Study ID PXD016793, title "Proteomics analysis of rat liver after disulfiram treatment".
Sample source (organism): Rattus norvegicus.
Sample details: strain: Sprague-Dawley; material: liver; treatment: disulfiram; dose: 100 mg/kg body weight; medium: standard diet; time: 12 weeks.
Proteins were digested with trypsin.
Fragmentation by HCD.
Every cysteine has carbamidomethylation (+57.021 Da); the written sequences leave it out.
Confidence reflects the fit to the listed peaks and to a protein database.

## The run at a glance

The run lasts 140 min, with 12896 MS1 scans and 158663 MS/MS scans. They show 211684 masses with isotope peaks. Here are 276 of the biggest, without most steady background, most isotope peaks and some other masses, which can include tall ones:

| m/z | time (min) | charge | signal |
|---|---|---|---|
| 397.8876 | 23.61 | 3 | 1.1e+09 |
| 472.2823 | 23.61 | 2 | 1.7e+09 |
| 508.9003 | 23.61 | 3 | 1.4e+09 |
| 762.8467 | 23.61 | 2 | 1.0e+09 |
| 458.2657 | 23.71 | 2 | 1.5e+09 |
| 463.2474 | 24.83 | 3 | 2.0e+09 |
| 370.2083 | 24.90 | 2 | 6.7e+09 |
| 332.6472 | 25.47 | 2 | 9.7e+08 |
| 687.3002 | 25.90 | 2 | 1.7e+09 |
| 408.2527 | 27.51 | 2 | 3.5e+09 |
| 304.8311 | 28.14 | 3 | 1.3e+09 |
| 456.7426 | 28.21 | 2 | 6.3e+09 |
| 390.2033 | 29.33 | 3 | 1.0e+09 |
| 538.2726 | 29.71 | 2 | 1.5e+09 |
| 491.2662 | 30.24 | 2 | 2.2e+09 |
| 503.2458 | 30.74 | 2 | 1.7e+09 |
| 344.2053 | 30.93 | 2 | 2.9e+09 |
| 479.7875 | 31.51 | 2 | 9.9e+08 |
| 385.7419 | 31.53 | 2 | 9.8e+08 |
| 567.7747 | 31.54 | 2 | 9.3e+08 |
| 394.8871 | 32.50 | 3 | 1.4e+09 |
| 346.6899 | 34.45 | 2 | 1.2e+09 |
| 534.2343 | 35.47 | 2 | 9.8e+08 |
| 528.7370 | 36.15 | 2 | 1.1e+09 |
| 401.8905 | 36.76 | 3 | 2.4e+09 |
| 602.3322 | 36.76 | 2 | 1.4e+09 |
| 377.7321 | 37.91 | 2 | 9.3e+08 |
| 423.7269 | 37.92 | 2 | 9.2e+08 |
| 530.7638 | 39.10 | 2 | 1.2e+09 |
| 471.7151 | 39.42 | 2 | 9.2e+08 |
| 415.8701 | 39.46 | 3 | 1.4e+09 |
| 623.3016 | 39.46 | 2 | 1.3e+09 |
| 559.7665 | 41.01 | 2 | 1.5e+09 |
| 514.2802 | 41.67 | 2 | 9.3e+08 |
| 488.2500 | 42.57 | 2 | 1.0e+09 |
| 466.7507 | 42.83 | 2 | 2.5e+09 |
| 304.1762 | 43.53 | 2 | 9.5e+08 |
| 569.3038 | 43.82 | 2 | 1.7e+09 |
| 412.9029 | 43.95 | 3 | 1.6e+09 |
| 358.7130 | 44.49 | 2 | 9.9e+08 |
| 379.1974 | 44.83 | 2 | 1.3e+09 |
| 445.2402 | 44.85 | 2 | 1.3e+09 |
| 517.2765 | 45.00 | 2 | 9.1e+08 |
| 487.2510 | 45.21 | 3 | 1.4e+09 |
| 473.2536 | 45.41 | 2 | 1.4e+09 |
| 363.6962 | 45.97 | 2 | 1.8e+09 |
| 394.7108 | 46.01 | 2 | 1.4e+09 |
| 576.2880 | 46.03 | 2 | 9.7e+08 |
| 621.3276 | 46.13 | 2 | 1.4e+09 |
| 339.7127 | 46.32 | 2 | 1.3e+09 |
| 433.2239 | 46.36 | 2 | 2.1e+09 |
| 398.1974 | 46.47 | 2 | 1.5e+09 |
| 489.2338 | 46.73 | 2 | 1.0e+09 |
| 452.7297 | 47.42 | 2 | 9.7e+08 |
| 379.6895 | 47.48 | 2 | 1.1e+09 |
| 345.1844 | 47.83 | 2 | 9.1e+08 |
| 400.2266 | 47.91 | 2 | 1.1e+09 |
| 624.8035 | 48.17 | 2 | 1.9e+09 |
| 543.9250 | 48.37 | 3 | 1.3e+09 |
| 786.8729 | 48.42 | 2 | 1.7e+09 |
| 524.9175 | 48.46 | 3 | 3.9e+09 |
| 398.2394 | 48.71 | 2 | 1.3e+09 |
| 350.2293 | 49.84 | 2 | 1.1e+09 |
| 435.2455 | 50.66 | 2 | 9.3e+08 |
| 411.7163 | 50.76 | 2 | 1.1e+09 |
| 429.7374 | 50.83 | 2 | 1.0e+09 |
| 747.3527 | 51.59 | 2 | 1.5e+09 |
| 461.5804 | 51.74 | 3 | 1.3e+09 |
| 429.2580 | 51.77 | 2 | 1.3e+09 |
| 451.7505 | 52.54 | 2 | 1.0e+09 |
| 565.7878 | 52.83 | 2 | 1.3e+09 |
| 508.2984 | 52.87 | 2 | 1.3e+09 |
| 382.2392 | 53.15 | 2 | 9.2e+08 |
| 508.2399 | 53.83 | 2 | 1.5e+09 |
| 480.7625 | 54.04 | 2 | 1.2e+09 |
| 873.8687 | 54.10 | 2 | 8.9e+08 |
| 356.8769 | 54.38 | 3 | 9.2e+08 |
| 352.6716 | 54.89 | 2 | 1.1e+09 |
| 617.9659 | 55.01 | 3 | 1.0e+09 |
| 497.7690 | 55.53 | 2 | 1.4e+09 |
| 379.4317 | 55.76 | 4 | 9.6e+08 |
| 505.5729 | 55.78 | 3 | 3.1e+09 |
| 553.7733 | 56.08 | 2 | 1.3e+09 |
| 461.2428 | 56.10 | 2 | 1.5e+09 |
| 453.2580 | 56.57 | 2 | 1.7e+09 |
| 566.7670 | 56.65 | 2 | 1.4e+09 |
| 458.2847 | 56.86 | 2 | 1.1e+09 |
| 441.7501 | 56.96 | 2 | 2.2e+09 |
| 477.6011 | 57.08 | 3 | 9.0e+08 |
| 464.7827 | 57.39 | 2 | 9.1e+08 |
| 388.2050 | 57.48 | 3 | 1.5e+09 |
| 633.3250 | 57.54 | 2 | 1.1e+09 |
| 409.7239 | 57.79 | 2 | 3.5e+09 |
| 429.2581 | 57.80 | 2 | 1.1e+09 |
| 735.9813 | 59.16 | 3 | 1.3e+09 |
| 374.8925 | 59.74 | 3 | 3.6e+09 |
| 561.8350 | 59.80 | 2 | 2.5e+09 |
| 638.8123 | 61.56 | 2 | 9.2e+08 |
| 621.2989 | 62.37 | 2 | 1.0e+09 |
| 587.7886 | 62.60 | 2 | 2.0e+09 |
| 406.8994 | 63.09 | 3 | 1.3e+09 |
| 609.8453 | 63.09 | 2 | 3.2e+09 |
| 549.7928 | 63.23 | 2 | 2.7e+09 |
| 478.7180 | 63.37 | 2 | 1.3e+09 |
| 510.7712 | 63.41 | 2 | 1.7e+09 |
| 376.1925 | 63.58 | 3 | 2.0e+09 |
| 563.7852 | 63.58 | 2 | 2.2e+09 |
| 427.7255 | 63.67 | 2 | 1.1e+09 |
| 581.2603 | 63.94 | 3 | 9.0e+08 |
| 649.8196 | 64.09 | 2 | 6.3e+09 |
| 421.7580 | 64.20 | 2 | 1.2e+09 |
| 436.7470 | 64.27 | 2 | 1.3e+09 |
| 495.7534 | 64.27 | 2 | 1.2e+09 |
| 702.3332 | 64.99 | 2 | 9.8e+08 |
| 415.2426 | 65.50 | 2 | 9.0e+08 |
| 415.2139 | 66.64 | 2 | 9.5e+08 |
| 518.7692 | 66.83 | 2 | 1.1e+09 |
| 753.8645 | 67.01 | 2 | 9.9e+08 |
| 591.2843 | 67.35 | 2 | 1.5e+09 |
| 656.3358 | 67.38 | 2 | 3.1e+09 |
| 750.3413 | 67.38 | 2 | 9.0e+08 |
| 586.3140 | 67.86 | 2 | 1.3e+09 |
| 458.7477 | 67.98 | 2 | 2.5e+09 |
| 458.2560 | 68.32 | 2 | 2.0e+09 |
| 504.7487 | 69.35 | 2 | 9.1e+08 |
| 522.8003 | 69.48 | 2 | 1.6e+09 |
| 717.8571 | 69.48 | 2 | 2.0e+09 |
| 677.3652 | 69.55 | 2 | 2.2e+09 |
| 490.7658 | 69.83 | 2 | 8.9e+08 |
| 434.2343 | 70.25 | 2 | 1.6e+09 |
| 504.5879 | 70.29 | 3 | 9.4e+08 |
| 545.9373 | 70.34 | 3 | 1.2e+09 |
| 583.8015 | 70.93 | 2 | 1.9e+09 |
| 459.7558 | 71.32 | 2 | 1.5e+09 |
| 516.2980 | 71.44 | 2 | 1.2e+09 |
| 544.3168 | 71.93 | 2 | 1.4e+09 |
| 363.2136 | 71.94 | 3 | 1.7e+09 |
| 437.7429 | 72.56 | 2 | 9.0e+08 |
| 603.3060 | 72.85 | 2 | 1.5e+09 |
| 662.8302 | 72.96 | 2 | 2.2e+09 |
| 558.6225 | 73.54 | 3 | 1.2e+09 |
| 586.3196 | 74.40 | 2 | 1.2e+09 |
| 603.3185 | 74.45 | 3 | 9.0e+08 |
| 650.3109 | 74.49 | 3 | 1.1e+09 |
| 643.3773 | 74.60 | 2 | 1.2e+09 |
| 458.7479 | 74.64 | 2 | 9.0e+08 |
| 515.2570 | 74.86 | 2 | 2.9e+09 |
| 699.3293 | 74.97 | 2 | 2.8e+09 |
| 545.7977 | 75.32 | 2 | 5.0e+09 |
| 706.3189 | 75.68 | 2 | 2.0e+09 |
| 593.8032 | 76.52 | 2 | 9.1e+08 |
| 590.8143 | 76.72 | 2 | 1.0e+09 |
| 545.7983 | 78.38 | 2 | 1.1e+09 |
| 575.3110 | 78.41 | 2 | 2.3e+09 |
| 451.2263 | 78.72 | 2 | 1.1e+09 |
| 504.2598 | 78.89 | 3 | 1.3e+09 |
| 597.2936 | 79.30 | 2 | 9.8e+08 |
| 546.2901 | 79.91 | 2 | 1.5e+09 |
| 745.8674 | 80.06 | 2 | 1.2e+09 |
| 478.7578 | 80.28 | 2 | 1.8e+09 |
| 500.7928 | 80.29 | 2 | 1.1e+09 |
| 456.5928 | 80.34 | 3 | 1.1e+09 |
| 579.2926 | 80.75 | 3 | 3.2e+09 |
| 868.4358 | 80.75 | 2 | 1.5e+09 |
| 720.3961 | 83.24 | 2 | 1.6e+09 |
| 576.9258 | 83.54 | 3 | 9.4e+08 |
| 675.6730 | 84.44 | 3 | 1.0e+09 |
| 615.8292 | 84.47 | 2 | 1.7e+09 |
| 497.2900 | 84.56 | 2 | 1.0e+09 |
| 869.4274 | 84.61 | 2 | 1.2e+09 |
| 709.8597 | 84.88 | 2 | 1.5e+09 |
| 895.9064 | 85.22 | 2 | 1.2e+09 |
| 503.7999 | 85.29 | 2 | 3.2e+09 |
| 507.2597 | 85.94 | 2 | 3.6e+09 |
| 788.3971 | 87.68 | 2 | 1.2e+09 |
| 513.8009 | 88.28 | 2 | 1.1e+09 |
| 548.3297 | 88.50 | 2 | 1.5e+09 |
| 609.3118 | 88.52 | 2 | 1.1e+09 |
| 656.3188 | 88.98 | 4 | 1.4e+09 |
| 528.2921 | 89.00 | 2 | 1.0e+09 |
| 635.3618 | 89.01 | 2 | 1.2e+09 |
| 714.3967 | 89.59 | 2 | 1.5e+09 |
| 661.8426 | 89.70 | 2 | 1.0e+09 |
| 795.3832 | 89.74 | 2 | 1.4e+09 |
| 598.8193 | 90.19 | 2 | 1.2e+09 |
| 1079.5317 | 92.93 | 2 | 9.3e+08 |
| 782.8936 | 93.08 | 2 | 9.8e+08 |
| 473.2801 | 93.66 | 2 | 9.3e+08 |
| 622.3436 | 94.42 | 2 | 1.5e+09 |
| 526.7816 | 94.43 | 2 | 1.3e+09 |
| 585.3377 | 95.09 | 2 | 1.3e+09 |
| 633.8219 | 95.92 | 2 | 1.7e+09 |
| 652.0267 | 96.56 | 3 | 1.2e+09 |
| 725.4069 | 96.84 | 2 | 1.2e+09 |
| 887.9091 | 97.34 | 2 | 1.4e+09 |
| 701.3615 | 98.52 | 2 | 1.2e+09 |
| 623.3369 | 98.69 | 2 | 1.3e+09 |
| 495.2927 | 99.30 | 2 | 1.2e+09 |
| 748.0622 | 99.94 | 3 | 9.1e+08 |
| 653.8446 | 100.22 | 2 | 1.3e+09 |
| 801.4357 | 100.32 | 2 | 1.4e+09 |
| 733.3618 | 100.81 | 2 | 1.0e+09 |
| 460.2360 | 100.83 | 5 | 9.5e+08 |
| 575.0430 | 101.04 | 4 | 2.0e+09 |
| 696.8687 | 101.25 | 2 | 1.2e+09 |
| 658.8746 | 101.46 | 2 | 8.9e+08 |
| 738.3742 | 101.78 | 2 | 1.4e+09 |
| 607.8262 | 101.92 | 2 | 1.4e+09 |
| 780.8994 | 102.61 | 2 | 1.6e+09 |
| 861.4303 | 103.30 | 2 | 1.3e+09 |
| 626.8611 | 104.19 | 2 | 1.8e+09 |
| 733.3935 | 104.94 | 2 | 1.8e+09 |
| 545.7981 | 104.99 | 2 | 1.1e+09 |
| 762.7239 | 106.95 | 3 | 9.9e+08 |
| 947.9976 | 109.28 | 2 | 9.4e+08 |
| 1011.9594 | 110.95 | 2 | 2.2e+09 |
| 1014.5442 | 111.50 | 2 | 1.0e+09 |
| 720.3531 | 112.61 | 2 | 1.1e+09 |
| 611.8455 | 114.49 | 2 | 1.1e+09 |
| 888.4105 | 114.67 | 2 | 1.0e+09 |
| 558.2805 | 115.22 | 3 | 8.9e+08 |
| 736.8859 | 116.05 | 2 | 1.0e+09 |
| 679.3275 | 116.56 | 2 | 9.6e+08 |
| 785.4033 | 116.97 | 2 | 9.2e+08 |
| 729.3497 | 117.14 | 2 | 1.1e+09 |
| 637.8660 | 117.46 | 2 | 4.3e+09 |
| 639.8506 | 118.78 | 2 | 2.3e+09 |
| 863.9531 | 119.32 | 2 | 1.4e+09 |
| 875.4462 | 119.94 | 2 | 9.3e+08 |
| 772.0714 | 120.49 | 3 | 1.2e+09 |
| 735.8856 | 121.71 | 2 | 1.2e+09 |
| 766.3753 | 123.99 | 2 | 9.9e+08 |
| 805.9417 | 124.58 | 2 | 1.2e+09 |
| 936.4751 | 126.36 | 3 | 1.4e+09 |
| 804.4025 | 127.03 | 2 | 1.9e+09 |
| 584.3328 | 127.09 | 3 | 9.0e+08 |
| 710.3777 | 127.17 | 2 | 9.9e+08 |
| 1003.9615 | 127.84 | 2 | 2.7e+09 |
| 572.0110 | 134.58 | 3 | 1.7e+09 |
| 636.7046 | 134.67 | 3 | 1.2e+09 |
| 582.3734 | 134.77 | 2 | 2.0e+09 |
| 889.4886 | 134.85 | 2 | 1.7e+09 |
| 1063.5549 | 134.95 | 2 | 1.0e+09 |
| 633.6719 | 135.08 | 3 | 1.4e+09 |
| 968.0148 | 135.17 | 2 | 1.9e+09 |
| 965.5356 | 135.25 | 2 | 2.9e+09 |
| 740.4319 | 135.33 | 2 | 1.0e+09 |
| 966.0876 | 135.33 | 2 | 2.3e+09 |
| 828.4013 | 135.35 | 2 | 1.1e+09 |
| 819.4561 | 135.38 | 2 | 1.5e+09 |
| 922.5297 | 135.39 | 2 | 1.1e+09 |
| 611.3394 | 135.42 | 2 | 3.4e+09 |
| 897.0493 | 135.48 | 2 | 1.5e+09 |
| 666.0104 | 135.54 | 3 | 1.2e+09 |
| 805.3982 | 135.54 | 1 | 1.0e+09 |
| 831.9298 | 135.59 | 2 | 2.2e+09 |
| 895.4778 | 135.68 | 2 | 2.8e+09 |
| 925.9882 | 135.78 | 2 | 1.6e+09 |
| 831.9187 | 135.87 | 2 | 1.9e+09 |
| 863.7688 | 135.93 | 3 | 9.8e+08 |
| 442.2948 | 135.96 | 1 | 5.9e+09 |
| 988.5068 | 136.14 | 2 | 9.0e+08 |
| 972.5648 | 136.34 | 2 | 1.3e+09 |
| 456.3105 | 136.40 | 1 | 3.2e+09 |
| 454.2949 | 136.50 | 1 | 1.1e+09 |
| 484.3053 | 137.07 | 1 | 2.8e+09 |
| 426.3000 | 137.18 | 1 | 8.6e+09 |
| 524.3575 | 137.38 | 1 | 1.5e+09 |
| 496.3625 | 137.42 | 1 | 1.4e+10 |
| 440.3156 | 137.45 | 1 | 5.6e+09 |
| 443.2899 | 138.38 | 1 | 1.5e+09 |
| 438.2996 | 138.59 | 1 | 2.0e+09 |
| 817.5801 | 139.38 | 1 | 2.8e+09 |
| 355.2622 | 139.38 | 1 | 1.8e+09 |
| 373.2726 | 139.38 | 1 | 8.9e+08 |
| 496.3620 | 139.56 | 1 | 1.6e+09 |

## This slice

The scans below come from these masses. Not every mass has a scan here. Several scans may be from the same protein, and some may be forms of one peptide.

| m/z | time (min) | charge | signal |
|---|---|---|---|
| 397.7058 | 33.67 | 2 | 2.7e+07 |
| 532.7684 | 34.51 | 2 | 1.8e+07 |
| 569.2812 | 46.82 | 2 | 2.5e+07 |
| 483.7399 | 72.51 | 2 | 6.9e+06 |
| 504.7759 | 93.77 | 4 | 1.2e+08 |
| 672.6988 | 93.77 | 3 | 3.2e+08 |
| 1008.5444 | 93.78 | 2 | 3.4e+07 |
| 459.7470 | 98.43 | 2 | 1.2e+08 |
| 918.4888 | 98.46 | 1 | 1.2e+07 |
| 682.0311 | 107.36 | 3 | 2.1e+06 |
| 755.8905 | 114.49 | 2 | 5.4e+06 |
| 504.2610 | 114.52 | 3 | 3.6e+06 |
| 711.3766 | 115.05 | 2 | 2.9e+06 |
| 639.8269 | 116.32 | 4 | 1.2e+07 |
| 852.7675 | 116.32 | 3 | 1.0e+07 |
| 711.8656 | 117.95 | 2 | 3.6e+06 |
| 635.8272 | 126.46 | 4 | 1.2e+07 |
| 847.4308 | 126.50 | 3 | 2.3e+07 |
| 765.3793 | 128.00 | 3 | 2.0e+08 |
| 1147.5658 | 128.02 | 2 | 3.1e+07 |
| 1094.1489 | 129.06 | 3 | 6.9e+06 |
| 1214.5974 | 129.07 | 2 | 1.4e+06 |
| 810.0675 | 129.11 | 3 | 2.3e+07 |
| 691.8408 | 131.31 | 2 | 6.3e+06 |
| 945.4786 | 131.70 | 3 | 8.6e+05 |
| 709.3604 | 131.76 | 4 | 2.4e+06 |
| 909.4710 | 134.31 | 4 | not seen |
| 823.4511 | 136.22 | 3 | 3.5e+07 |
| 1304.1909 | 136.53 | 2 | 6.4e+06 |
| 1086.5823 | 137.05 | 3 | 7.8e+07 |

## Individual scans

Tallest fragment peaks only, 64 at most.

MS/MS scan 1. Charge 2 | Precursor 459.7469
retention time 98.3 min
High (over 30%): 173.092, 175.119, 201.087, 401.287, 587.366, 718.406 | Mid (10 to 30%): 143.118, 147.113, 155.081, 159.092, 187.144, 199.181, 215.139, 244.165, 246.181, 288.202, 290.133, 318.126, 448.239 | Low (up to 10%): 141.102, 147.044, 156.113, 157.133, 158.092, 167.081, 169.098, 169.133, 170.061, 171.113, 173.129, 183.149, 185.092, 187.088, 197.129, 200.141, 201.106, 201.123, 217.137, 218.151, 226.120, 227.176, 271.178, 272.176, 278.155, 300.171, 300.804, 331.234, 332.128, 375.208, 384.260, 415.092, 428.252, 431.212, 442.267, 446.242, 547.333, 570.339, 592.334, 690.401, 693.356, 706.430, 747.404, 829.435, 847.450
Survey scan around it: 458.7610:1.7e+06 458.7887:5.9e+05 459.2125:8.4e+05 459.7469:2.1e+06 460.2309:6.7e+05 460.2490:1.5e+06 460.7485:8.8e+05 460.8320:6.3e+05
Assignment: AEMWLIR
Probability: 99%
Source protein: UDP-glucuronosyltransferase 2B17 (Ugt2b17, P08542) (or a close relative)
Peak assignments:
158.09  y1-NH3
159.09  Imm-W
173.09  a2
175.12  y1
199.18  int. LI-CO
201.09  b2
227.18  int. LI
271.18  y2-NH3
272.18  int. WL-CO
288.20  y2
290.13  int. MW-CO
300.17  int. WL
318.13  int. MW
332.13  b3
384.26  y3-NH3
401.29  y3
431.21  int. MWL
570.34  y4-NH3
587.37  y4
718.41  y5
829.44  y6-H2O
847.45  y6

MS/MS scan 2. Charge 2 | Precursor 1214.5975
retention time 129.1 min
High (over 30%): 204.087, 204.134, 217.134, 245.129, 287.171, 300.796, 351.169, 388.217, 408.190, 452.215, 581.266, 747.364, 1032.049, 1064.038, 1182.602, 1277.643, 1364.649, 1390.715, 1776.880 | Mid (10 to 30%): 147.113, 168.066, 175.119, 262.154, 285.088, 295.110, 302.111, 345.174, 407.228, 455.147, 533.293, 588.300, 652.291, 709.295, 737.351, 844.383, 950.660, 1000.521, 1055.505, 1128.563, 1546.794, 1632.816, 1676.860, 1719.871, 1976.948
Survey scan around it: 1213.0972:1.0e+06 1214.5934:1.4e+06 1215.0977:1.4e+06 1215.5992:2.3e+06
Assignment: WDPFYSEILGRPTTLAETM(+15.99)GK
Probability: 99%
Source protein: UDP-glucuronosyltransferase 2B17 (Ugt2b17, P08542)
Peak assignments:
147.11  y1
204.13  y2
245.13  int. PF
287.17  y3-CH4SO
302.11  b2
351.17  y3
388.22  y4-CH4SO
408.19  int. PFY
452.22  y4
581.27  y5
652.29  y6
709.30  b5
737.35  int. PFYSEI
747.36  y7-H2O
1000.52  y10-CH4SO
1055.51  y19-NH3 2+
1064.04  y19 2+
1277.64  y12
1364.65  b11
1390.72  y13
1719.87  y16
1776.88  b15
1976.95  b17

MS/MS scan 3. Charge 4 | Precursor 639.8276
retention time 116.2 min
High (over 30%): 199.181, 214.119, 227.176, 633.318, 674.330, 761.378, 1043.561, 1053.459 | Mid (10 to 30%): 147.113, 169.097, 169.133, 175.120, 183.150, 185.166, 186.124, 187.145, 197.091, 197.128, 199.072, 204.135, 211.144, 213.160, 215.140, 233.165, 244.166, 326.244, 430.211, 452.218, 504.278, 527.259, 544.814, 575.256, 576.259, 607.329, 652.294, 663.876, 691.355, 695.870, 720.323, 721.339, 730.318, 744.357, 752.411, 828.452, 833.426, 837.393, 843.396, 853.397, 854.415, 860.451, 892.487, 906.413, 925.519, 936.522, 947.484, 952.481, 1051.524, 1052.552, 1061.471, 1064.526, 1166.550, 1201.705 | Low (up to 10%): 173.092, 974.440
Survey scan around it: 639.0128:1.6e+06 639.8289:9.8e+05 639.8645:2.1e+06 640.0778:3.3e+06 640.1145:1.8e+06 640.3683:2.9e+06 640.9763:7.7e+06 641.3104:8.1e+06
Against scan 2, the neutral mass is about 128.10 Da heavier. Shared peaks include scan 2's y1, y2, y4 and y6. Shifted by that mass: that scan's b2 to 430.21 (b3 here), b5 to 837.39 (b6 here).
Assignment: KWDPFYSEILGRPTTLAETM(+15.99)GK
Probability: 99%
Source protein: UDP-glucuronosyltransferase 2B17 (Ugt2b17, P08542)
Peak assignments:
147.11  y1
186.12  y2-H2O
204.14  y2
430.21  b3
452.22  y4
527.26  b4
575.26  b9-NH3 2+
652.29  y6
663.88  y13-CH4SO 2+
674.33  b5
695.87  y13 2+
752.41  y14 2+
828.45  y16-CH4SO 2+
837.39  b6
860.45  y16 2+
906.41  b7-H2O
1053.46  b8
1064.53  y10
1166.55  b9

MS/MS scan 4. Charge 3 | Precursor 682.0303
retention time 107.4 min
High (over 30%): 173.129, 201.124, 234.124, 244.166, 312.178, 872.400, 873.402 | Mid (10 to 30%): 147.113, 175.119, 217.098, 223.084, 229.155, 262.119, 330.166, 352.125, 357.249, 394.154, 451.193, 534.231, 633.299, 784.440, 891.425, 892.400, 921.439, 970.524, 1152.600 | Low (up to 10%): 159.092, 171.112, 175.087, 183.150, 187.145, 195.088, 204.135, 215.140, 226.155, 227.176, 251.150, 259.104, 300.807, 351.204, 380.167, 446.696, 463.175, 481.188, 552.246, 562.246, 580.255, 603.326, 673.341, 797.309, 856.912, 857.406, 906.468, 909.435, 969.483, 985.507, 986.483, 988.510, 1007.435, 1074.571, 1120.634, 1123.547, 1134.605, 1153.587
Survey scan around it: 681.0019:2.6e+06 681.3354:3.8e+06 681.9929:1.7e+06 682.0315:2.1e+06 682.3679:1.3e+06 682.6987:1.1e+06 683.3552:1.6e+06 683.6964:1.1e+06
Assignment: (+27.99)-GHEVTVLKPSAYYVLDPK
Probability: 35%
Source protein: UDP-glucuronosyltransferase 2B17 (Ugt2b17, P08542) (or a close relative), if the peptide is right
Peak assignments:
147.11  y1
195.09  a2
217.10  b4-H2O 2+
223.08  b2
226.16  y2-H2O
244.17  y2
330.17  int. EVT
352.13  b3
451.19  b4
534.23  b5-H2O
552.25  b5
633.30  b6-H2O
1152.60  y10

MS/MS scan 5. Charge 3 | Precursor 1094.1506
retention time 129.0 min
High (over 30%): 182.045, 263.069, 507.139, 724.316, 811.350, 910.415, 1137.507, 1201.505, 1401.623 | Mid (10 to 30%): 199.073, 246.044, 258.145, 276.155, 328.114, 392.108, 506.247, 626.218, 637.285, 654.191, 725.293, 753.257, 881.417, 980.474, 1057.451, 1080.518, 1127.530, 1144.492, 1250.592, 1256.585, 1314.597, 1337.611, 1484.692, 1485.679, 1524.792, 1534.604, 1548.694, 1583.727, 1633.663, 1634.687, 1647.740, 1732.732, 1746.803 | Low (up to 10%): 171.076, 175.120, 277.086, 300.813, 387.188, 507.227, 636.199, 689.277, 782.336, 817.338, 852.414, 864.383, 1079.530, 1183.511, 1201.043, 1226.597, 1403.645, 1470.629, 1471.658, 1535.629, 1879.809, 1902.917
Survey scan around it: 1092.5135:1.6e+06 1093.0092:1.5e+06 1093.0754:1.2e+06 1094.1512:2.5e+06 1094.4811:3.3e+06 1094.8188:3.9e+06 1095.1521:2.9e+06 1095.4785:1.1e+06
Assignment: DM(+15.99)EDFVQSSGEHGVVVFSLGSM(+15.99)VSSMTEEK
Probability: 99%
Source protein: UDP-glucuronosyltransferase 2B17 (Ugt2b17, P08542)
Peak assignments:
199.07  b2-CH4SO
258.15  y2-H2O
263.07  b2
276.16  y2
277.09  int. M(+15.99)E
328.11  b3-CH4SO
387.19  y3-H2O
392.11  b3
506.25  y4
507.14  b4
636.20  b5-H2O
637.29  y5
689.28  b6-CH4SO
724.32  y6
811.35  y7
817.34  b15 2+
910.42  y8
1057.45  y9
1137.51  y11-CH4SO
1144.49  y10
1201.51  y11
1250.59  y12-CH4SO
1314.60  y12
1401.62  y13
1484.69  y14-CH4SO
1534.60  b14
1548.69  y14
1633.66  b15
1647.74  y15
1732.73  b16
1746.80  y16
1879.81  b17
1902.92  y18

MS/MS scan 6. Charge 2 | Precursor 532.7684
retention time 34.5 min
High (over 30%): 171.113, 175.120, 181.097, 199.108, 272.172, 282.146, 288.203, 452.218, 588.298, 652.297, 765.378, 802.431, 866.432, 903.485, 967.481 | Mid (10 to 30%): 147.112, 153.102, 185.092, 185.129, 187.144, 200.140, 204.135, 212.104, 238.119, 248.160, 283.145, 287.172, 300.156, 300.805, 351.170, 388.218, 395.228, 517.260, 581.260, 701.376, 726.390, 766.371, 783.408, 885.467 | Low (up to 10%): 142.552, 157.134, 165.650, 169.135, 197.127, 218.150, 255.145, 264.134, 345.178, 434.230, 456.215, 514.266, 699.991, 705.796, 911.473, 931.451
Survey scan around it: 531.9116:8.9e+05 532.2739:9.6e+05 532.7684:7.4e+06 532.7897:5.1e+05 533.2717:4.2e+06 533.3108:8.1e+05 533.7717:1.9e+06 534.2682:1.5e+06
Against scan 2, the neutral mass is about 1363.66 Da lighter. The peaks in common include that scan's y1, y2, y3, y4, y5 and y6.
Assignment: PTTLAETM(+15.99)GK
Probability: 99%
Source protein: UDP-glucuronosyltransferase 2B17 (Ugt2b17, P08542) (or a close relative)
Peak assignments:
147.11  y1
157.13  int. LA-CO
171.11  a2
181.10  b2-H2O
185.13  int. LA
199.11  b2
204.14  y2
282.15  b3-H2O
287.17  y3-CH4SO
300.16  b3
351.17  y3
388.22  y4-CH4SO
395.23  b4-H2O
452.22  y4
517.26  y5-CH4SO
581.26  y5
588.30  y6-CH4SO
652.30  y6
765.38  y7
802.43  y8-CH4SO
866.43  y8
967.48  y9

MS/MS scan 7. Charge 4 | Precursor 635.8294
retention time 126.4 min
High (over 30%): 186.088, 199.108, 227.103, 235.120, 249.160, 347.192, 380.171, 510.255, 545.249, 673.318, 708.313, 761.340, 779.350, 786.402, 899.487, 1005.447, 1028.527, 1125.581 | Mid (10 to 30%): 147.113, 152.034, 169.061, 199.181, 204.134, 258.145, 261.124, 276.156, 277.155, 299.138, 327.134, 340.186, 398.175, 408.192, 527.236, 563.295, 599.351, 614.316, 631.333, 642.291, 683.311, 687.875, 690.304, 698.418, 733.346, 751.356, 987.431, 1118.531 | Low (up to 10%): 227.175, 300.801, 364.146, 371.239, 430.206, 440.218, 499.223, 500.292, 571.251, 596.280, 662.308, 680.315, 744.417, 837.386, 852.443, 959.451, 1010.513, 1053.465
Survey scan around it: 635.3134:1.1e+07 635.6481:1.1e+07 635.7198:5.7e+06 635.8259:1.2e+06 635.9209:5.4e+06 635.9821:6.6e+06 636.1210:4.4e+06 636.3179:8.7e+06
Relative to scan 3, the neutral mass is about 15.99 Da lighter. The peaks in common include that scan's b3, b6, b8, y1 and y2. Moved by the same mass, divided by the ion's charge: that scan's y13 2+ to 687.88, y14 2+ to 744.42, y16 2+ to 852.44.
Assignment: KWDPFYSEILGRPTTLAETMGK
Probability: 90%
Source protein: UDP-glucuronosyltransferase 2B17 (Ugt2b17, P08542)
Peak assignments:
147.11  y1
204.13  y2
430.21  b3
527.24  b8 2+
631.33  y12 2+
687.88  y13 2+
744.42  y14 2+
786.40  b13-H2O 2+
837.39  b6
852.44  y16 2+
1053.47  b8
Looks chimeric with: HPYFYAPELLYYAEK (3+, m/z 635.31): b2 235.12, y2 276.16, y3 347.19, y4 510.26, b4 545.25, y5 673.32, b5 708.31, b6 779.35, y7 899.49, b8 1005.45, y8 1028.53, b9 1118.53, y9 1125.58

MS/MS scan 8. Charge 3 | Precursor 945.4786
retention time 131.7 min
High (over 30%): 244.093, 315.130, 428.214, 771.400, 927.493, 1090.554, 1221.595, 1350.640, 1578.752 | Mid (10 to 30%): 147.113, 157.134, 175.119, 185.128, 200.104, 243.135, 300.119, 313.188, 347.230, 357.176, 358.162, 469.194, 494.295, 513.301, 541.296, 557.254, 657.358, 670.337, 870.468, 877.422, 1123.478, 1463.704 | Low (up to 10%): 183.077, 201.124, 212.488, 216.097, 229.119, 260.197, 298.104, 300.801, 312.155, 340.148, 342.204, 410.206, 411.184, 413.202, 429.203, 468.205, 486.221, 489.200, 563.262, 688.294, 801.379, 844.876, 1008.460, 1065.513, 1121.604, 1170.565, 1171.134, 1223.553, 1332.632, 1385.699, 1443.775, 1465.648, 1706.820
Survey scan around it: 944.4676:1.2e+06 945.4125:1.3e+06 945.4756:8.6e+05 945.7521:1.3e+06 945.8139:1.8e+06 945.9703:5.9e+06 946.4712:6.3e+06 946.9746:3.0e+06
Assignment: SPDLKFETFPTSVSKDELENYFIK
Probability: 90%
Source protein: UDP-glucuronosyltransferase 2B17 (Ugt2b17, P08542)
Peak assignments:
147.11  y1
260.20  y2
300.12  b3
413.20  b4
513.30  a5
541.30  b5
1065.51  b9
1170.57  y9
1332.63  b12-H2O
1350.64  b12
1385.70  y11
Looks chimeric with: IAQDLEMYGVNYFSIK (2+, m/z 945.97): b2 185.13, b3 313.19, y3 347.23, b4 428.21, y4 494.30, y5 657.36, b6 670.34, y6 771.40, b7 801.38, y7 870.47, y8 927.49, y9 1090.55, y10 1221.60, y13 1578.75

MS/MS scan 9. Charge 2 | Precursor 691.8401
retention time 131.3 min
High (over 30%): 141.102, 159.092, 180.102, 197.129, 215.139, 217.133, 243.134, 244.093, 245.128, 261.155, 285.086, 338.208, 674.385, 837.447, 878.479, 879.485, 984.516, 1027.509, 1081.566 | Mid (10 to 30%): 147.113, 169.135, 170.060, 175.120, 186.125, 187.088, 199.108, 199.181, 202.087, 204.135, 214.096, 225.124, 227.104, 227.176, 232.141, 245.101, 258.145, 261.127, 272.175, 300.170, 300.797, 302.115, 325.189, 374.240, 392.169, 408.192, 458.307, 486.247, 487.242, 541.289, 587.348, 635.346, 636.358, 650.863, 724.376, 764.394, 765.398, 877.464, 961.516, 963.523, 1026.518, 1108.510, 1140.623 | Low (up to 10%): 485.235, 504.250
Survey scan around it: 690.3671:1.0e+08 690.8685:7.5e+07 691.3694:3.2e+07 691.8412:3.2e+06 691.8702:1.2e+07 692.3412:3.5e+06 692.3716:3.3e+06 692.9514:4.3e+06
Assignment: WDPFYSEILGR
Probability: 99%
Source protein: UDP-glucuronosyltransferase 2B17 (Ugt2b17, P08542)
Peak assignments:
159.09  Imm-W
175.12  y1
232.14  y2
302.12  b2
408.19  int. PFY
458.31  y4
541.29  y9 2+
587.35  y5
674.39  y6
837.45  y7
984.52  y8
1081.57  y9

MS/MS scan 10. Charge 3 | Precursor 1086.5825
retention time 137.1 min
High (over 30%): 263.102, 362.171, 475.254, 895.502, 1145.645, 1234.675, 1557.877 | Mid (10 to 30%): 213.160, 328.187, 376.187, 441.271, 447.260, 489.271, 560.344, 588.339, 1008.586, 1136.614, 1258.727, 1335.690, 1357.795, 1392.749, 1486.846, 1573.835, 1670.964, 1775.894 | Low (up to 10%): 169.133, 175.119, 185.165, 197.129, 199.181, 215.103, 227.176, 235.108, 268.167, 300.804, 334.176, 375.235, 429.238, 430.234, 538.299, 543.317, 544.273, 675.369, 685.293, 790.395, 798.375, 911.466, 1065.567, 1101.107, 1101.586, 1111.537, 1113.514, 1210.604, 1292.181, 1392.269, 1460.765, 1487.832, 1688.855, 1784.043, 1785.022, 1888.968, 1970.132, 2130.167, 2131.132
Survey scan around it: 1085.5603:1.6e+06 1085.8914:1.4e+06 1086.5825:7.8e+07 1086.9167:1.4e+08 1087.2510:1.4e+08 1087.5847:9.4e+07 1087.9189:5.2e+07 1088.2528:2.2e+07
Assignment: FDVLLSDPVAACGELIAEVLHIPFLYSLR
Probability: 99%
Source protein: UDP-glucuronosyltransferase 2B17 (Ugt2b17, P08542) (or a close relative)
Peak assignments:
169.13  int. PV-CO
175.12  y1
185.17  int. VL-CO
197.13  int. PV
199.18  int. LL-CO
213.16  int. VL
215.10  int. DV
227.18  int. LL
235.11  a2
263.10  b2
268.17  int. PVA
328.19  int. DVL
334.18  a3
362.17  b3
375.24  y3
441.27  int. DVLL
447.26  a4
475.25  b4
538.30  y4
560.34  a5
588.34  b5
675.37  b6
790.40  b7
895.50  y7
1008.59  y8
1065.57  y18 2+
1136.61  y20 2+
1145.65  y9
1234.68  y22 2+
1258.73  y10
1292.18  y23 2+
1335.69  y24 2+
1357.80  y11
1486.85  y12
1557.88  y13
1670.96  y14
1784.04  y15

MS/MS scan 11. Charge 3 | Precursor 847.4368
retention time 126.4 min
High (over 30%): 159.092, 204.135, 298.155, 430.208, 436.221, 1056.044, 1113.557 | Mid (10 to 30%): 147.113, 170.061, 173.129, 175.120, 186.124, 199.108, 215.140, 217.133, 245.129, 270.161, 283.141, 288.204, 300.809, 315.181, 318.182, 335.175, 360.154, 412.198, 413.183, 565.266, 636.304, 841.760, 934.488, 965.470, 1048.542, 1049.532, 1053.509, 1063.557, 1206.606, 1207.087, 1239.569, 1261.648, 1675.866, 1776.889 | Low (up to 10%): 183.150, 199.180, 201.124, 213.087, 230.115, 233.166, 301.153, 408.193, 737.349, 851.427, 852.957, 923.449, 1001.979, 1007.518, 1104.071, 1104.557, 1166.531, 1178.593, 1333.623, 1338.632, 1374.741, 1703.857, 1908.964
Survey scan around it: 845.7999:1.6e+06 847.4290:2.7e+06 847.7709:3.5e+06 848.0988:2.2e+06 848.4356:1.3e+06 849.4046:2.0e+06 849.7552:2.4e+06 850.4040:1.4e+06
The same neutral mass as scan 7, in a different charge state and at about the same time. The peaks in common include that scan's b3, y1 and y2.
Assignment: KWDPFYSEILGRPTTLAETMGK
Probability: 99%
Source protein: UDP-glucuronosyltransferase 2B17 (Ugt2b17, P08542)
Peak assignments:
147.11  y1
159.09  Imm-W
186.12  y2-H2O
199.11  int. PT
204.14  y2
213.09  int. DP
215.14  int. TL
217.13  int. PF-CO
245.13  int. PF
298.16  b2-NH3
315.18  b2
335.18  y3
360.15  int. DPF
408.19  int. PFY
412.20  b3-H2O
413.18  b3-NH3
430.21  b3
436.22  y4
565.27  y5
636.30  y6
737.35  int. PFYSEI
841.76  precursor-NH3 3+
1007.52  y18 2+
1048.54  y10
1056.04  y19 2+
1104.56  y20-H2O 2+
1113.56  y20 2+
1206.61  y21 2+
1261.65  y12
1374.74  y13

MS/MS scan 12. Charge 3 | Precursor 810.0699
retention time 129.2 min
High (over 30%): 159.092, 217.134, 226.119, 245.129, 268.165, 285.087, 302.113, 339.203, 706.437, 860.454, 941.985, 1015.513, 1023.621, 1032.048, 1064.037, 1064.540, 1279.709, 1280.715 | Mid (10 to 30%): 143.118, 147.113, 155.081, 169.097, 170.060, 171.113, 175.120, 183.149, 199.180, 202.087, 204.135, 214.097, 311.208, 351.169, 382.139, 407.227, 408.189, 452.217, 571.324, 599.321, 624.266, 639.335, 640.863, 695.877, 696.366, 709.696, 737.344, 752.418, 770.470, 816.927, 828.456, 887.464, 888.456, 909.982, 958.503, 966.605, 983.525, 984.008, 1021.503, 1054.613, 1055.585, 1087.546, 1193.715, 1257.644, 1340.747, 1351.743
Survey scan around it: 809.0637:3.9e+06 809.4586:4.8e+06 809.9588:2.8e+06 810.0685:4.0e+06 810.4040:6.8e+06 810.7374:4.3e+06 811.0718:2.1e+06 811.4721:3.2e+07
The same neutral mass as scan 2, in a different charge state and at about the same time. The peaks in common include that scan's b2, y1, y2, y3, y4 and y19 2+.
Assignment: WDPFYSEILGRPTTLAETM(+15.99)GK
Probability: 99%
Source protein: UDP-glucuronosyltransferase 2B17 (Ugt2b17, P08542)
Peak assignments:
147.11  y1
159.09  Imm-W
204.14  y2
302.11  b2
351.17  y3
408.19  int. PFY
452.22  y4
624.27  int. PFYSE
639.34  y12 2+
695.88  y13 2+
709.70  y19 3+
752.42  y14 2+
816.93  y15 2+
828.46  y16-CH4SO 2+
860.45  y16 2+
909.98  y17-CH4SO 2+
941.99  y17 2+
983.53  y18-CH4SO 2+
1015.51  y18 2+
1032.05  y19-CH4SO 2+
1064.04  y19 2+
1064.54  y10

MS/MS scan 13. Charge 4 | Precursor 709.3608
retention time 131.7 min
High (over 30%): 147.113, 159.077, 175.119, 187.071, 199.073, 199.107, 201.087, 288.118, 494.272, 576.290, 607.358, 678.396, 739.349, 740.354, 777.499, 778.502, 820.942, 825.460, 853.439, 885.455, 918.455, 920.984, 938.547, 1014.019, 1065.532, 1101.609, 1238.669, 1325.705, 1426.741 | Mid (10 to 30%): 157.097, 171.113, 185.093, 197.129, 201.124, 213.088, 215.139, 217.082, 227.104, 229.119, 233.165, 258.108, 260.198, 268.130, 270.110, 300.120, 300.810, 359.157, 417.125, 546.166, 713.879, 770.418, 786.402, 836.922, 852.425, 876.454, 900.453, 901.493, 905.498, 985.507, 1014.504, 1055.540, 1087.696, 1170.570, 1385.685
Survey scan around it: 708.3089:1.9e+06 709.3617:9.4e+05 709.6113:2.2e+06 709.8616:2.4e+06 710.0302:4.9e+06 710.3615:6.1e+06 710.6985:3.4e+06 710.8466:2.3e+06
The same neutral mass as scan 8, at another charge and at about the same time. Recurring here: scan 8's b3, b9, y1, y2, y9 and y11.
Assignment: SPDLKFETFPTSVSKDELENYFIK
Probability: 90%
Source protein: UDP-glucuronosyltransferase 2B17 (Ugt2b17, P08542)
Peak assignments:
147.11  y1
157.10  a2
185.09  b2
260.20  y2
300.12  b3
786.40  y13 2+
836.92  y14 2+
876.45  y15-H2O 2+
885.46  y15 2+
900.45  b8-H2O
918.46  b8
1055.54  y8
1065.53  b9
1170.57  y9
1385.69  y11
Looks chimeric with: TGEAETITSHYLFALGVYR (3+, m/z 710.03): b2 159.08, y1 175.12, b3 288.12, b4 359.16, y4 494.27, y5 607.36, y6 678.40, y7 825.46, y8 938.55, y9 1101.61, y10 1238.67, y11 1325.71

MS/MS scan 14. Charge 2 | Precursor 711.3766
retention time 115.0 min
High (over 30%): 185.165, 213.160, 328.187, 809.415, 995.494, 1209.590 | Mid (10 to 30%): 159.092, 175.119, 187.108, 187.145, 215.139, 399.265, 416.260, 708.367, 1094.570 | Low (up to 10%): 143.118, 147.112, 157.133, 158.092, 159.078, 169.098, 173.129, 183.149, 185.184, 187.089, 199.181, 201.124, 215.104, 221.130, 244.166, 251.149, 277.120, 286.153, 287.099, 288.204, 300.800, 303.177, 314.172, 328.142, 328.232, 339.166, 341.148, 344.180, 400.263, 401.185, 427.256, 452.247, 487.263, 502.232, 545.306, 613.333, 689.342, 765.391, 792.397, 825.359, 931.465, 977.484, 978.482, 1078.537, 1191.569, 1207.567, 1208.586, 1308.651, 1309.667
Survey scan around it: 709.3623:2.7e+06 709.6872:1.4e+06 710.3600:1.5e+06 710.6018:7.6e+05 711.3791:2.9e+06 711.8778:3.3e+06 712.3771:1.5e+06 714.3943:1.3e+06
Assignment: LVDVWTYELQR
Probability: 99%
Source protein: UDP-glucuronosyltransferase 2B17 (Ugt2b17, P08542)
Peak assignments:
158.09  y1-NH3
159.09  Imm-W
175.12  y1
185.17  a2
187.11  int. VD-CO
213.16  b2
215.10  int. VD
286.15  y2-NH3
303.18  y2
314.17  int. VDV
328.19  b3
401.19  int. DVW
416.26  y3
427.26  b4
502.23  int. DVWT
545.31  y4
613.33  b5
708.37  y5
792.40  y6-NH3
809.42  y6
977.48  y7-H2O
995.49  y7
1094.57  y8
1191.57  y9-H2O
1209.59  y9
1308.65  y10

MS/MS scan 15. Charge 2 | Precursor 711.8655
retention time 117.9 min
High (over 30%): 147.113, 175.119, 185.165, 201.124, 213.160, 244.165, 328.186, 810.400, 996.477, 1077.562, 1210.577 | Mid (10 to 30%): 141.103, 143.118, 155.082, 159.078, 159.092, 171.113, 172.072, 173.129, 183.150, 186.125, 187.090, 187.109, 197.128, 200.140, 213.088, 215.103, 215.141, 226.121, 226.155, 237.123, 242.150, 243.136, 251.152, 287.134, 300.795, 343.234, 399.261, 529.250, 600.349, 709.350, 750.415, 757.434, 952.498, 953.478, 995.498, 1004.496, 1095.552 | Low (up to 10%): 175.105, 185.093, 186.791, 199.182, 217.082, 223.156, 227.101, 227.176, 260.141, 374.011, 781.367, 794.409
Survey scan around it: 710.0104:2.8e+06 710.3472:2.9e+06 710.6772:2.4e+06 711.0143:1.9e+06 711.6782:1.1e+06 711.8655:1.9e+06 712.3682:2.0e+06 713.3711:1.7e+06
Against scan 14, the neutral mass is about 0.98 Da heavier. Shared peaks include that scan's b2, b3 and y1. Moved by the same mass: scan 14's y5 to 709.35, y6 to 810.40, y7 to 996.48, y8 to 1095.55, y9 to 1210.58.
Assignment: LVDVWTYELQ(+0.98)R
Probability: 98%
Source protein: UDP-glucuronosyltransferase 2B17 (Ugt2b17, P08542)
Peak assignments:
159.09  Imm-W
175.12  y1
185.17  a2
187.11  int. VD-CO
213.16  b2
215.10  int. VD
215.14  int. EL-CO
243.14  int. EL
287.13  y2-NH3
328.19  b3
709.35  y5
810.40  y6
996.48  y7
1095.55  y8
1210.58  y9

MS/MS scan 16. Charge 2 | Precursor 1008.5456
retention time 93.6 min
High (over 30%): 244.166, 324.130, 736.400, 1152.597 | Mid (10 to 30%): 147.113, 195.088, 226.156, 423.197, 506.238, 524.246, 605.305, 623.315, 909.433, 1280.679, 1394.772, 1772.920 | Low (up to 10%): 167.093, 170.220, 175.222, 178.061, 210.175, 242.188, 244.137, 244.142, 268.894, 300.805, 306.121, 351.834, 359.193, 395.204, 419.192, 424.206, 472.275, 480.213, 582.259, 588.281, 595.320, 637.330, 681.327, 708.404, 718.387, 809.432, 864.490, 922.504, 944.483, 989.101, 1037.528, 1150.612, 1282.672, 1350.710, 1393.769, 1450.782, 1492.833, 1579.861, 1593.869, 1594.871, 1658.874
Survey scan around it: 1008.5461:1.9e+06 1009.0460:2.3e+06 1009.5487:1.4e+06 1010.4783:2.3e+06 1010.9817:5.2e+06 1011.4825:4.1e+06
Assignment: GHEVTVLKPSAYYVLDPK
Probability: 99%
Source protein: UDP-glucuronosyltransferase 2B17 (Ugt2b17, P08542) (or a close relative)
Peak assignments:
147.11  y1
167.09  a2
195.09  b2
226.16  y2-H2O
242.19  int. LK
244.17  y2
306.12  b3-H2O
324.13  b3
359.19  y3
395.20  a4
419.19  int. PSAY
423.20  b4
472.28  y4
506.24  b5-H2O
524.25  b5
582.26  int. PSAYY
595.32  a6
605.31  b6-H2O
623.32  b6
681.33  int. PSAYYV
708.40  a7
718.39  b7-H2O
736.40  b7
864.49  b8
1037.53  y9-H2O
1152.60  y10
1280.68  y11
1282.67  b12
1393.77  y12
1394.77  y12 isotope
1492.83  y13
1593.87  y14
1594.87  y14 isotope
1772.92  b16

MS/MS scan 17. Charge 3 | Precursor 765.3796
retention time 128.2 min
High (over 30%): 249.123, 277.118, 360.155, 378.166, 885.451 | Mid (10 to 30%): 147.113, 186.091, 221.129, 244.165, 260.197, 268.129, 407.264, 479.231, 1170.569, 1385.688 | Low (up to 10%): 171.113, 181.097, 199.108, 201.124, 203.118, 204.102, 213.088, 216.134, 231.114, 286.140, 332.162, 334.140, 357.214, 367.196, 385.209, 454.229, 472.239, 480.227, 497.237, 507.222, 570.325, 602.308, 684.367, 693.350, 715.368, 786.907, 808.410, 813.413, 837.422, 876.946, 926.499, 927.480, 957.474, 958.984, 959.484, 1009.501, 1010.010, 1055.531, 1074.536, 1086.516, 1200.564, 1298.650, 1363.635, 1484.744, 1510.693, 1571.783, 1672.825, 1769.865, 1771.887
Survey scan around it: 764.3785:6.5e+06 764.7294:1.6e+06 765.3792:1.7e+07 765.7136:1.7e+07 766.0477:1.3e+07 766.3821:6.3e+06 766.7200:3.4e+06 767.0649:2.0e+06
Compared with scan 8, the neutral mass is about 540.30 Da lighter. Recurring here: that scan's y1, y2, y9 and y11.
Assignment: FETFPTSVSKDELENYFIK
Probability: 99%
Source protein: UDP-glucuronosyltransferase 2B17 (Ugt2b17, P08542)
Peak assignments:
147.11  y1
171.11  int. PT-CO
181.10  int. PT-H2O
199.11  int. PT
216.13  int. SK
249.12  a2
260.20  y2
268.13  int. PTS-H2O
277.12  b2
286.14  int. PTS
360.16  b3-H2O
378.17  b3
385.21  int. PTSV
407.26  y3
472.24  int. PTSVS
507.22  b4-H2O
570.33  y4
684.37  y5
693.35  y11 2+
813.41  y6
876.95  y15-NH3 2+
885.45  y15 2+
926.50  y7
958.98  y16 2+
959.48  y16 2+ isotope
1009.50  y17 2+
1010.01  y17 2+ isotope
1055.53  y8
1170.57  y9
1298.65  y10
1385.69  y11
1484.74  y12
1571.78  y13
1672.83  y14
1769.87  y15

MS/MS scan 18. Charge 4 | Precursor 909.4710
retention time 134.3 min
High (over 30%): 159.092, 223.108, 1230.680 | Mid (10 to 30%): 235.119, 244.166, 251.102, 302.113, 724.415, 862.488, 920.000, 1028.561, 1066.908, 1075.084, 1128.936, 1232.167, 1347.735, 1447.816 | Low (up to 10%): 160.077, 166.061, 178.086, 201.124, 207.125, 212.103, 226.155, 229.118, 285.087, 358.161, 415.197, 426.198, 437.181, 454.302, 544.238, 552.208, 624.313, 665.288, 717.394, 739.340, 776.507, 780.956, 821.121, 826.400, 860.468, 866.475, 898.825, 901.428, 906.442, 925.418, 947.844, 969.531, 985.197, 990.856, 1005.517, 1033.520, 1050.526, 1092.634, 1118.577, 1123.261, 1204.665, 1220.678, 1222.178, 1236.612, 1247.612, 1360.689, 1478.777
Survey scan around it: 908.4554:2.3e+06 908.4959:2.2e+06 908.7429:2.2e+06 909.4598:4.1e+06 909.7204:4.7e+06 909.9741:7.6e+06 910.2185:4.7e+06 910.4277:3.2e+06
Assignment: SYWDLEFPHPTLPNVDYIGGLQCRPPKPLPK
Probability: 99%
Source protein: UDP-glucuronosyltransferase 2B17 (Ugt2b17, P08542)
Peak assignments:
159.09  Imm-W
201.12  int. DL-CO
207.13  int. PH-CO
212.10  int. PN
223.11  a2
226.16  y2-H2O
229.12  int. DL
235.12  int. PH
244.17  y2
251.10  b2
302.11  int. WD
358.16  int. DLE
415.20  int. WDL
426.20  int. PNVD
437.18  b3
454.30  y4
544.24  int. WDLE
552.21  b4
665.29  b5
724.42  y13 2+
776.51  y7
780.96  y14 2+
862.49  y15 2+
866.48  y23 3+
898.83  y24 3+
920.00  y16 2+
947.84  y25 3+
969.53  y17 2+
990.86  y26 3+
1028.56  y27 3+
1066.91  y28 3+
1075.08  y19 2+
1092.63  y9
1128.94  y29 3+
1220.68  y10
1222.18  y22-NH3 2+
1230.68  y22 2+
1347.74  y24 2+
1447.82  y13

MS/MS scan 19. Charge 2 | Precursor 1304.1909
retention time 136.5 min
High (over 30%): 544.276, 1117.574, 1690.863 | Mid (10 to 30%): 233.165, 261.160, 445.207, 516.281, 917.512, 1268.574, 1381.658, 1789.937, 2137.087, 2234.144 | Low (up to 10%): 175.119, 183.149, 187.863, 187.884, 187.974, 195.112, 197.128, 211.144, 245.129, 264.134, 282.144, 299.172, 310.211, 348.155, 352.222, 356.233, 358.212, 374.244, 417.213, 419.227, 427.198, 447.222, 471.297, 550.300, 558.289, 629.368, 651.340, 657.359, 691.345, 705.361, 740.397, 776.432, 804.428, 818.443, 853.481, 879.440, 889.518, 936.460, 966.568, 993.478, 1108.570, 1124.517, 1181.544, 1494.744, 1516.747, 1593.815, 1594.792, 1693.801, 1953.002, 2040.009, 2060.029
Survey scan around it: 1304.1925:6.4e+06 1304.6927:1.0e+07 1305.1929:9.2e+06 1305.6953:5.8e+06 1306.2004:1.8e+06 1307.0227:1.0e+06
Assignment: FILPPSYVPVILSGMGGPMTFIDR
Probability: 99%
Source protein: UDP-glucuronosyltransferase 2B17 (Ugt2b17, P08542)
Peak assignments:
175.12  y1
183.15  int. LP-CO
195.11  int. PP
197.13  int. VP
211.14  int. LP
233.17  a2
261.16  b2
264.13  int. PPS-H2O
282.14  int. PPS
310.21  int. PVI
348.16  int. PSY
356.23  b3-H2O
374.24  b3
445.21  int. PPSY
447.22  int. PSYV
471.30  b4
544.28  int. PPSYV
550.30  y4
651.34  y5
818.44  b7
879.44  y7
889.52  a8
917.51  b8
936.46  y8
993.48  y9
1108.57  y21-H2O 2+
1117.57  y21 2+
1124.52  y10
1181.54  y11
1268.57  y12
1381.66  y13
1494.74  y14
1593.82  y15
1690.86  y16
1789.94  y17
1953.00  y18
2040.01  y19
2137.09  y20
2234.14  y21

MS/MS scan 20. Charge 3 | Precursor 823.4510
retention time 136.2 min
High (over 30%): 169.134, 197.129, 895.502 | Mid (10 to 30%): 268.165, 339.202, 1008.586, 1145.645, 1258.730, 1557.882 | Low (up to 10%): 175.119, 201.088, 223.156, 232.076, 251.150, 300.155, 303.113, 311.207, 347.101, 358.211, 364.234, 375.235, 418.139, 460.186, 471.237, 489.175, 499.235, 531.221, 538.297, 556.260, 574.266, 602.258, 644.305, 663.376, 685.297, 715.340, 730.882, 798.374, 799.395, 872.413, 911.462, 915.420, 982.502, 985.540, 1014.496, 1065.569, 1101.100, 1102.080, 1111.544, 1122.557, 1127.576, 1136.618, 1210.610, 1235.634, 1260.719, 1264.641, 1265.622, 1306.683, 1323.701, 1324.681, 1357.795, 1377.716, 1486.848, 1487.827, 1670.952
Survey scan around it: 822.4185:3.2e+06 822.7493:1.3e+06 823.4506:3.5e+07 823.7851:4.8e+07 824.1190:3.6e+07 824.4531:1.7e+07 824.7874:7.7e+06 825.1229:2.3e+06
Relative to scan 10, the neutral mass is about 789.39 Da lighter. The peaks in common include scan 10's y9, y10, y11, y12, y13, y14, y18 2+ and y20 2+.
Assignment: PVAACGELIAEVLHIPFLYSLR
Probability: 99%
Source protein: UDP-glucuronosyltransferase 2B17 (Ugt2b17, P08542) (or a close relative)
Peak assignments:
169.13  a2
175.12  y1
197.13  b2
201.09  int. AE
223.16  int. LH-CO
232.08  int. AC
251.15  int. LH
268.17  b3
300.16  int. GEL
303.11  int. AAC
311.21  a4
339.20  b4
347.10  int. CGE
358.21  y3-NH3
364.23  int. LHI
375.24  y3
418.14  int. ACGE
460.19  int. CGEL
471.24  a5
499.24  b5
538.30  y4
556.26  b6
685.30  b7
730.88  b14 2+
798.37  b8
895.50  y7
911.46  b9
982.50  b10
1008.59  y8
1065.57  y18 2+
1101.10  y19 2+
1111.54  b11
1136.62  y20 2+
1145.65  y9
1210.61  b12
1258.73  y10
1323.70  b13
1357.80  y11
1486.85  y12
1557.88  y13
1670.95  y14

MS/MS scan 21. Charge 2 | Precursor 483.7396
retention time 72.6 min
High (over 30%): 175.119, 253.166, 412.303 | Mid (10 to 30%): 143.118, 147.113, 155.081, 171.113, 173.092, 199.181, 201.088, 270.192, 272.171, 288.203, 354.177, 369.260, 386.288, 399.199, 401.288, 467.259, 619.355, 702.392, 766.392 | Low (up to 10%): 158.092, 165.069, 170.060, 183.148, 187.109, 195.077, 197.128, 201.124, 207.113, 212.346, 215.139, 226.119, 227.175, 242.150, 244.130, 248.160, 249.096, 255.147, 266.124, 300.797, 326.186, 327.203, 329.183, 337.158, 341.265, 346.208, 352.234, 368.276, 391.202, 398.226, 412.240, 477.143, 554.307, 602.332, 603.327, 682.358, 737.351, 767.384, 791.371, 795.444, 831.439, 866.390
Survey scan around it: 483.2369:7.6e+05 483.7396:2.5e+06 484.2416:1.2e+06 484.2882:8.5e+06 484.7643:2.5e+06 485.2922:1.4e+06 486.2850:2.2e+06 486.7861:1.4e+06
Compared with scan 1, this peptide measures about 47.99 Da heavier. Shared peaks include that scan's b2, y1, y2 and y3. Shifted by that mass: that scan's y5 to 766.39.
Assignment: AEM(+15.99)W(+31.99)LIR
Probability: 90%
Source protein: UDP-glucuronosyltransferase 2B17 (Ugt2b17, P08542) (or a close relative)
Peak assignments:
158.09  y1-NH3
173.09  a2
175.12  y1
201.09  b2
270.19  y2-H2O
288.20  y2
401.29  y3
602.33  y4-NH3
619.36  y4
702.39  y5-CH4SO
766.39  y5
831.44  y6-CH4SO

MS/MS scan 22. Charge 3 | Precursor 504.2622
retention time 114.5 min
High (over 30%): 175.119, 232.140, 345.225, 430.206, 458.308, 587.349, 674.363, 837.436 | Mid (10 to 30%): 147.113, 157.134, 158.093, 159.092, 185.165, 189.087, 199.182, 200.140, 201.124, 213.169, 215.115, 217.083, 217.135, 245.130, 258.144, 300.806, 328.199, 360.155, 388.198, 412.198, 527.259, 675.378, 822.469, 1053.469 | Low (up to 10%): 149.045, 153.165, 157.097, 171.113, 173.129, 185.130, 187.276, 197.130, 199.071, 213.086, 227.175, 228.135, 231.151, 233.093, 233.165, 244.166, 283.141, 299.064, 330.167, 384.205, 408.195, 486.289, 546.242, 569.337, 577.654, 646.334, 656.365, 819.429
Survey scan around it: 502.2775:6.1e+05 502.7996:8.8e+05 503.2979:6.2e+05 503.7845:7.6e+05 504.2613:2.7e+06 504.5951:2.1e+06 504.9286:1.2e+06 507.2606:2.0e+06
Against scan 9, the neutral mass is about 128.10 Da heavier. Recurring here: that scan's y1, y2, y4, y5 and y7. Moved by the same mass: that scan's b2 to 430.21 (b3 here).
Assignment: KWDPFYSEILGR
Probability: 99%
Source protein: UDP-glucuronosyltransferase 2B17 (Ugt2b17, P08542)
Peak assignments:
158.09  b2 2+
159.09  Imm-W
171.11  int. LG
175.12  y1
189.09  int. SE-CO
199.07  int. SE-H2O
199.18  int. IL-CO
213.09  int. DP
215.12  y2-NH3
217.08  int. SE
217.14  int. PF-CO
227.18  int. IL
232.14  y2
245.13  int. PF
328.20  y3-NH3
330.17  int. SEI
345.23  y3
360.16  int. DPF
412.20  b3-H2O
430.21  b3
458.31  y4
527.26  b4
569.34  y5-H2O
587.35  y5
656.37  y6-H2O
819.43  y7-H2O
837.44  y7
1053.47  b8

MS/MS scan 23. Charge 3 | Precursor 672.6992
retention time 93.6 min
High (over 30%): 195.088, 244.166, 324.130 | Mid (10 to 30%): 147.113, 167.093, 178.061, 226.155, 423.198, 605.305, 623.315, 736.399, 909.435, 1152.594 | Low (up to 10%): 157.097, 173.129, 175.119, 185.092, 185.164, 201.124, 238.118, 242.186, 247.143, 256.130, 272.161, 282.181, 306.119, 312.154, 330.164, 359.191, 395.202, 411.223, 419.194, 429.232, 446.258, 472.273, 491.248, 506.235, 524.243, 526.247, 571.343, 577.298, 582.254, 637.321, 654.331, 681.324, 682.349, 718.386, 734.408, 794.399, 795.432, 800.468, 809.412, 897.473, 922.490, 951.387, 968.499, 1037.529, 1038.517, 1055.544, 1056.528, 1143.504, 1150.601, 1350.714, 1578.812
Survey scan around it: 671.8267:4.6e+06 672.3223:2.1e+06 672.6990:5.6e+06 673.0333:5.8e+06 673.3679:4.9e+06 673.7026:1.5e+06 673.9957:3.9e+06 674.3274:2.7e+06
The same neutral mass as scan 16, at another charge and at about the same time. The peaks in common include scan 16's b5, b6, b7, y1, y2, y3, y4 and y10.
Assignment: GHEVTVLKPSAYYVLDPK
Probability: 99%
Source protein: UDP-glucuronosyltransferase 2B17 (Ugt2b17, P08542) (or a close relative)
Peak assignments:
147.11  y1
157.10  int. PS-CO
167.09  a2
173.13  int. VT-CO
185.09  int. PS
195.09  b2
201.12  int. VT
226.16  y2-H2O
238.12  int. PSA-H2O
242.19  int. LK
244.17  y2
256.13  int. PSA
306.12  b3-H2O
312.15  int. EVT-H2O
324.13  b3
330.16  int. EVT
359.19  y3
395.20  a4
419.19  int. PSAY
423.20  b4
429.23  int. EVTV
472.27  y4
491.25  int. YVLD
506.24  b5-H2O
524.24  b5
571.34  y5
582.25  int. PSAYY
605.31  b6-H2O
623.32  b6
681.32  int. PSAYYV
718.39  b7-H2O
734.41  y6
736.40  b7
897.47  y7
968.50  y8
1037.53  y9-H2O
1038.52  y9-NH3
1055.54  y9
1152.59  y10

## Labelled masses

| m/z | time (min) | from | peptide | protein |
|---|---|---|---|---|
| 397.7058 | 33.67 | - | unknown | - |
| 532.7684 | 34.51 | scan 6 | PTTLAETM(+15.99)GK | Ugt2b17 (or a close relative) |
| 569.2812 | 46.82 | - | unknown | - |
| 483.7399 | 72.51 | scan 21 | AEM(+15.99)W(+31.99)LIR | Ugt2b17 (or a close relative) |
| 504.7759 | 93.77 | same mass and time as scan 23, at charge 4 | GHEVTVLKPSAYYVLDPK | Ugt2b17 (or a close relative) |
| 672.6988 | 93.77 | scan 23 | GHEVTVLKPSAYYVLDPK | Ugt2b17 (or a close relative) |
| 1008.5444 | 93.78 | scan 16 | GHEVTVLKPSAYYVLDPK | Ugt2b17 (or a close relative) |
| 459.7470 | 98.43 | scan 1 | AEMWLIR | Ugt2b17 (or a close relative) |
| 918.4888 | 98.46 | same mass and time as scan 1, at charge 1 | AEMWLIR | Ugt2b17 (or a close relative) |
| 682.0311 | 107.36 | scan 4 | (+27.99)-GHEVTVLKPSAYYVLDPK (only a guess) | Ugt2b17 (or a close relative), if the peptide is right |
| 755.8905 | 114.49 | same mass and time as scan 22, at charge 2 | KWDPFYSEILGR | Ugt2b17 |
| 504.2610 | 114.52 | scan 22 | KWDPFYSEILGR | Ugt2b17 |
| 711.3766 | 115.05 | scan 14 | LVDVWTYELQR | Ugt2b17 |
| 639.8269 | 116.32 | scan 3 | KWDPFYSEILGRPTTLAETM(+15.99)GK | Ugt2b17 |
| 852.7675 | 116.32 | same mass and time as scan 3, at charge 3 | KWDPFYSEILGRPTTLAETM(+15.99)GK | Ugt2b17 |
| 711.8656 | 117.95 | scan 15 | LVDVWTYELQ(+0.98)R | Ugt2b17 |
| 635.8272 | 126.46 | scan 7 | KWDPFYSEILGRPTTLAETMGK | Ugt2b17 |
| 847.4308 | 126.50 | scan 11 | KWDPFYSEILGRPTTLAETMGK | Ugt2b17 |
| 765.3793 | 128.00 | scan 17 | FETFPTSVSKDELENYFIK | Ugt2b17 |
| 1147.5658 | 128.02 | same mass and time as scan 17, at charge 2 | FETFPTSVSKDELENYFIK | Ugt2b17 |
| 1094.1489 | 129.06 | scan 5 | DM(+15.99)EDFVQSSGEHGVVVFSLGSM(+15.99)VSSMTEEK | Ugt2b17 |
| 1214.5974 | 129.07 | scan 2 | WDPFYSEILGRPTTLAETM(+15.99)GK | Ugt2b17 |
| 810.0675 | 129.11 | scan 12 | WDPFYSEILGRPTTLAETM(+15.99)GK | Ugt2b17 |
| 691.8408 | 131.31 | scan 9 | WDPFYSEILGR | Ugt2b17 |
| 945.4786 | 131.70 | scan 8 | SPDLKFETFPTSVSKDELENYFIK | Ugt2b17 |
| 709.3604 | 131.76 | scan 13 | SPDLKFETFPTSVSKDELENYFIK | Ugt2b17 |
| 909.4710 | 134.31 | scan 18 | SYWDLEFPHPTLPNVDYIGGLQCRPPKPLPK | Ugt2b17 |
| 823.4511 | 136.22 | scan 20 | PVAACGELIAEVLHIPFLYSLR | Ugt2b17 (or a close relative) |
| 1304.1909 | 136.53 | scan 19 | FILPPSYVPVILSGMGGPMTFIDR | Ugt2b17 |
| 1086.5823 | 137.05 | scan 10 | FDVLLSDPVAACGELIAEVLHIPFLYSLR | Ugt2b17 (or a close relative) |

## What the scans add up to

- Scans 1, 2, 3, 5, 6, 7, 8, 9, 10, 11, 12, 13, 14, 15, 16, 17, 18, 19, 20, 21, 22 and 23: 15 peptides of UDP-glucuronosyltransferase 2B17 (Ugt2b17, P08542). These scans cover residues 50-67, 69-103, 146-174, 188-211 and 232-321 of its 530 residues. 5 of the peptides could also come from a close relative. Scan 4 may belong here too.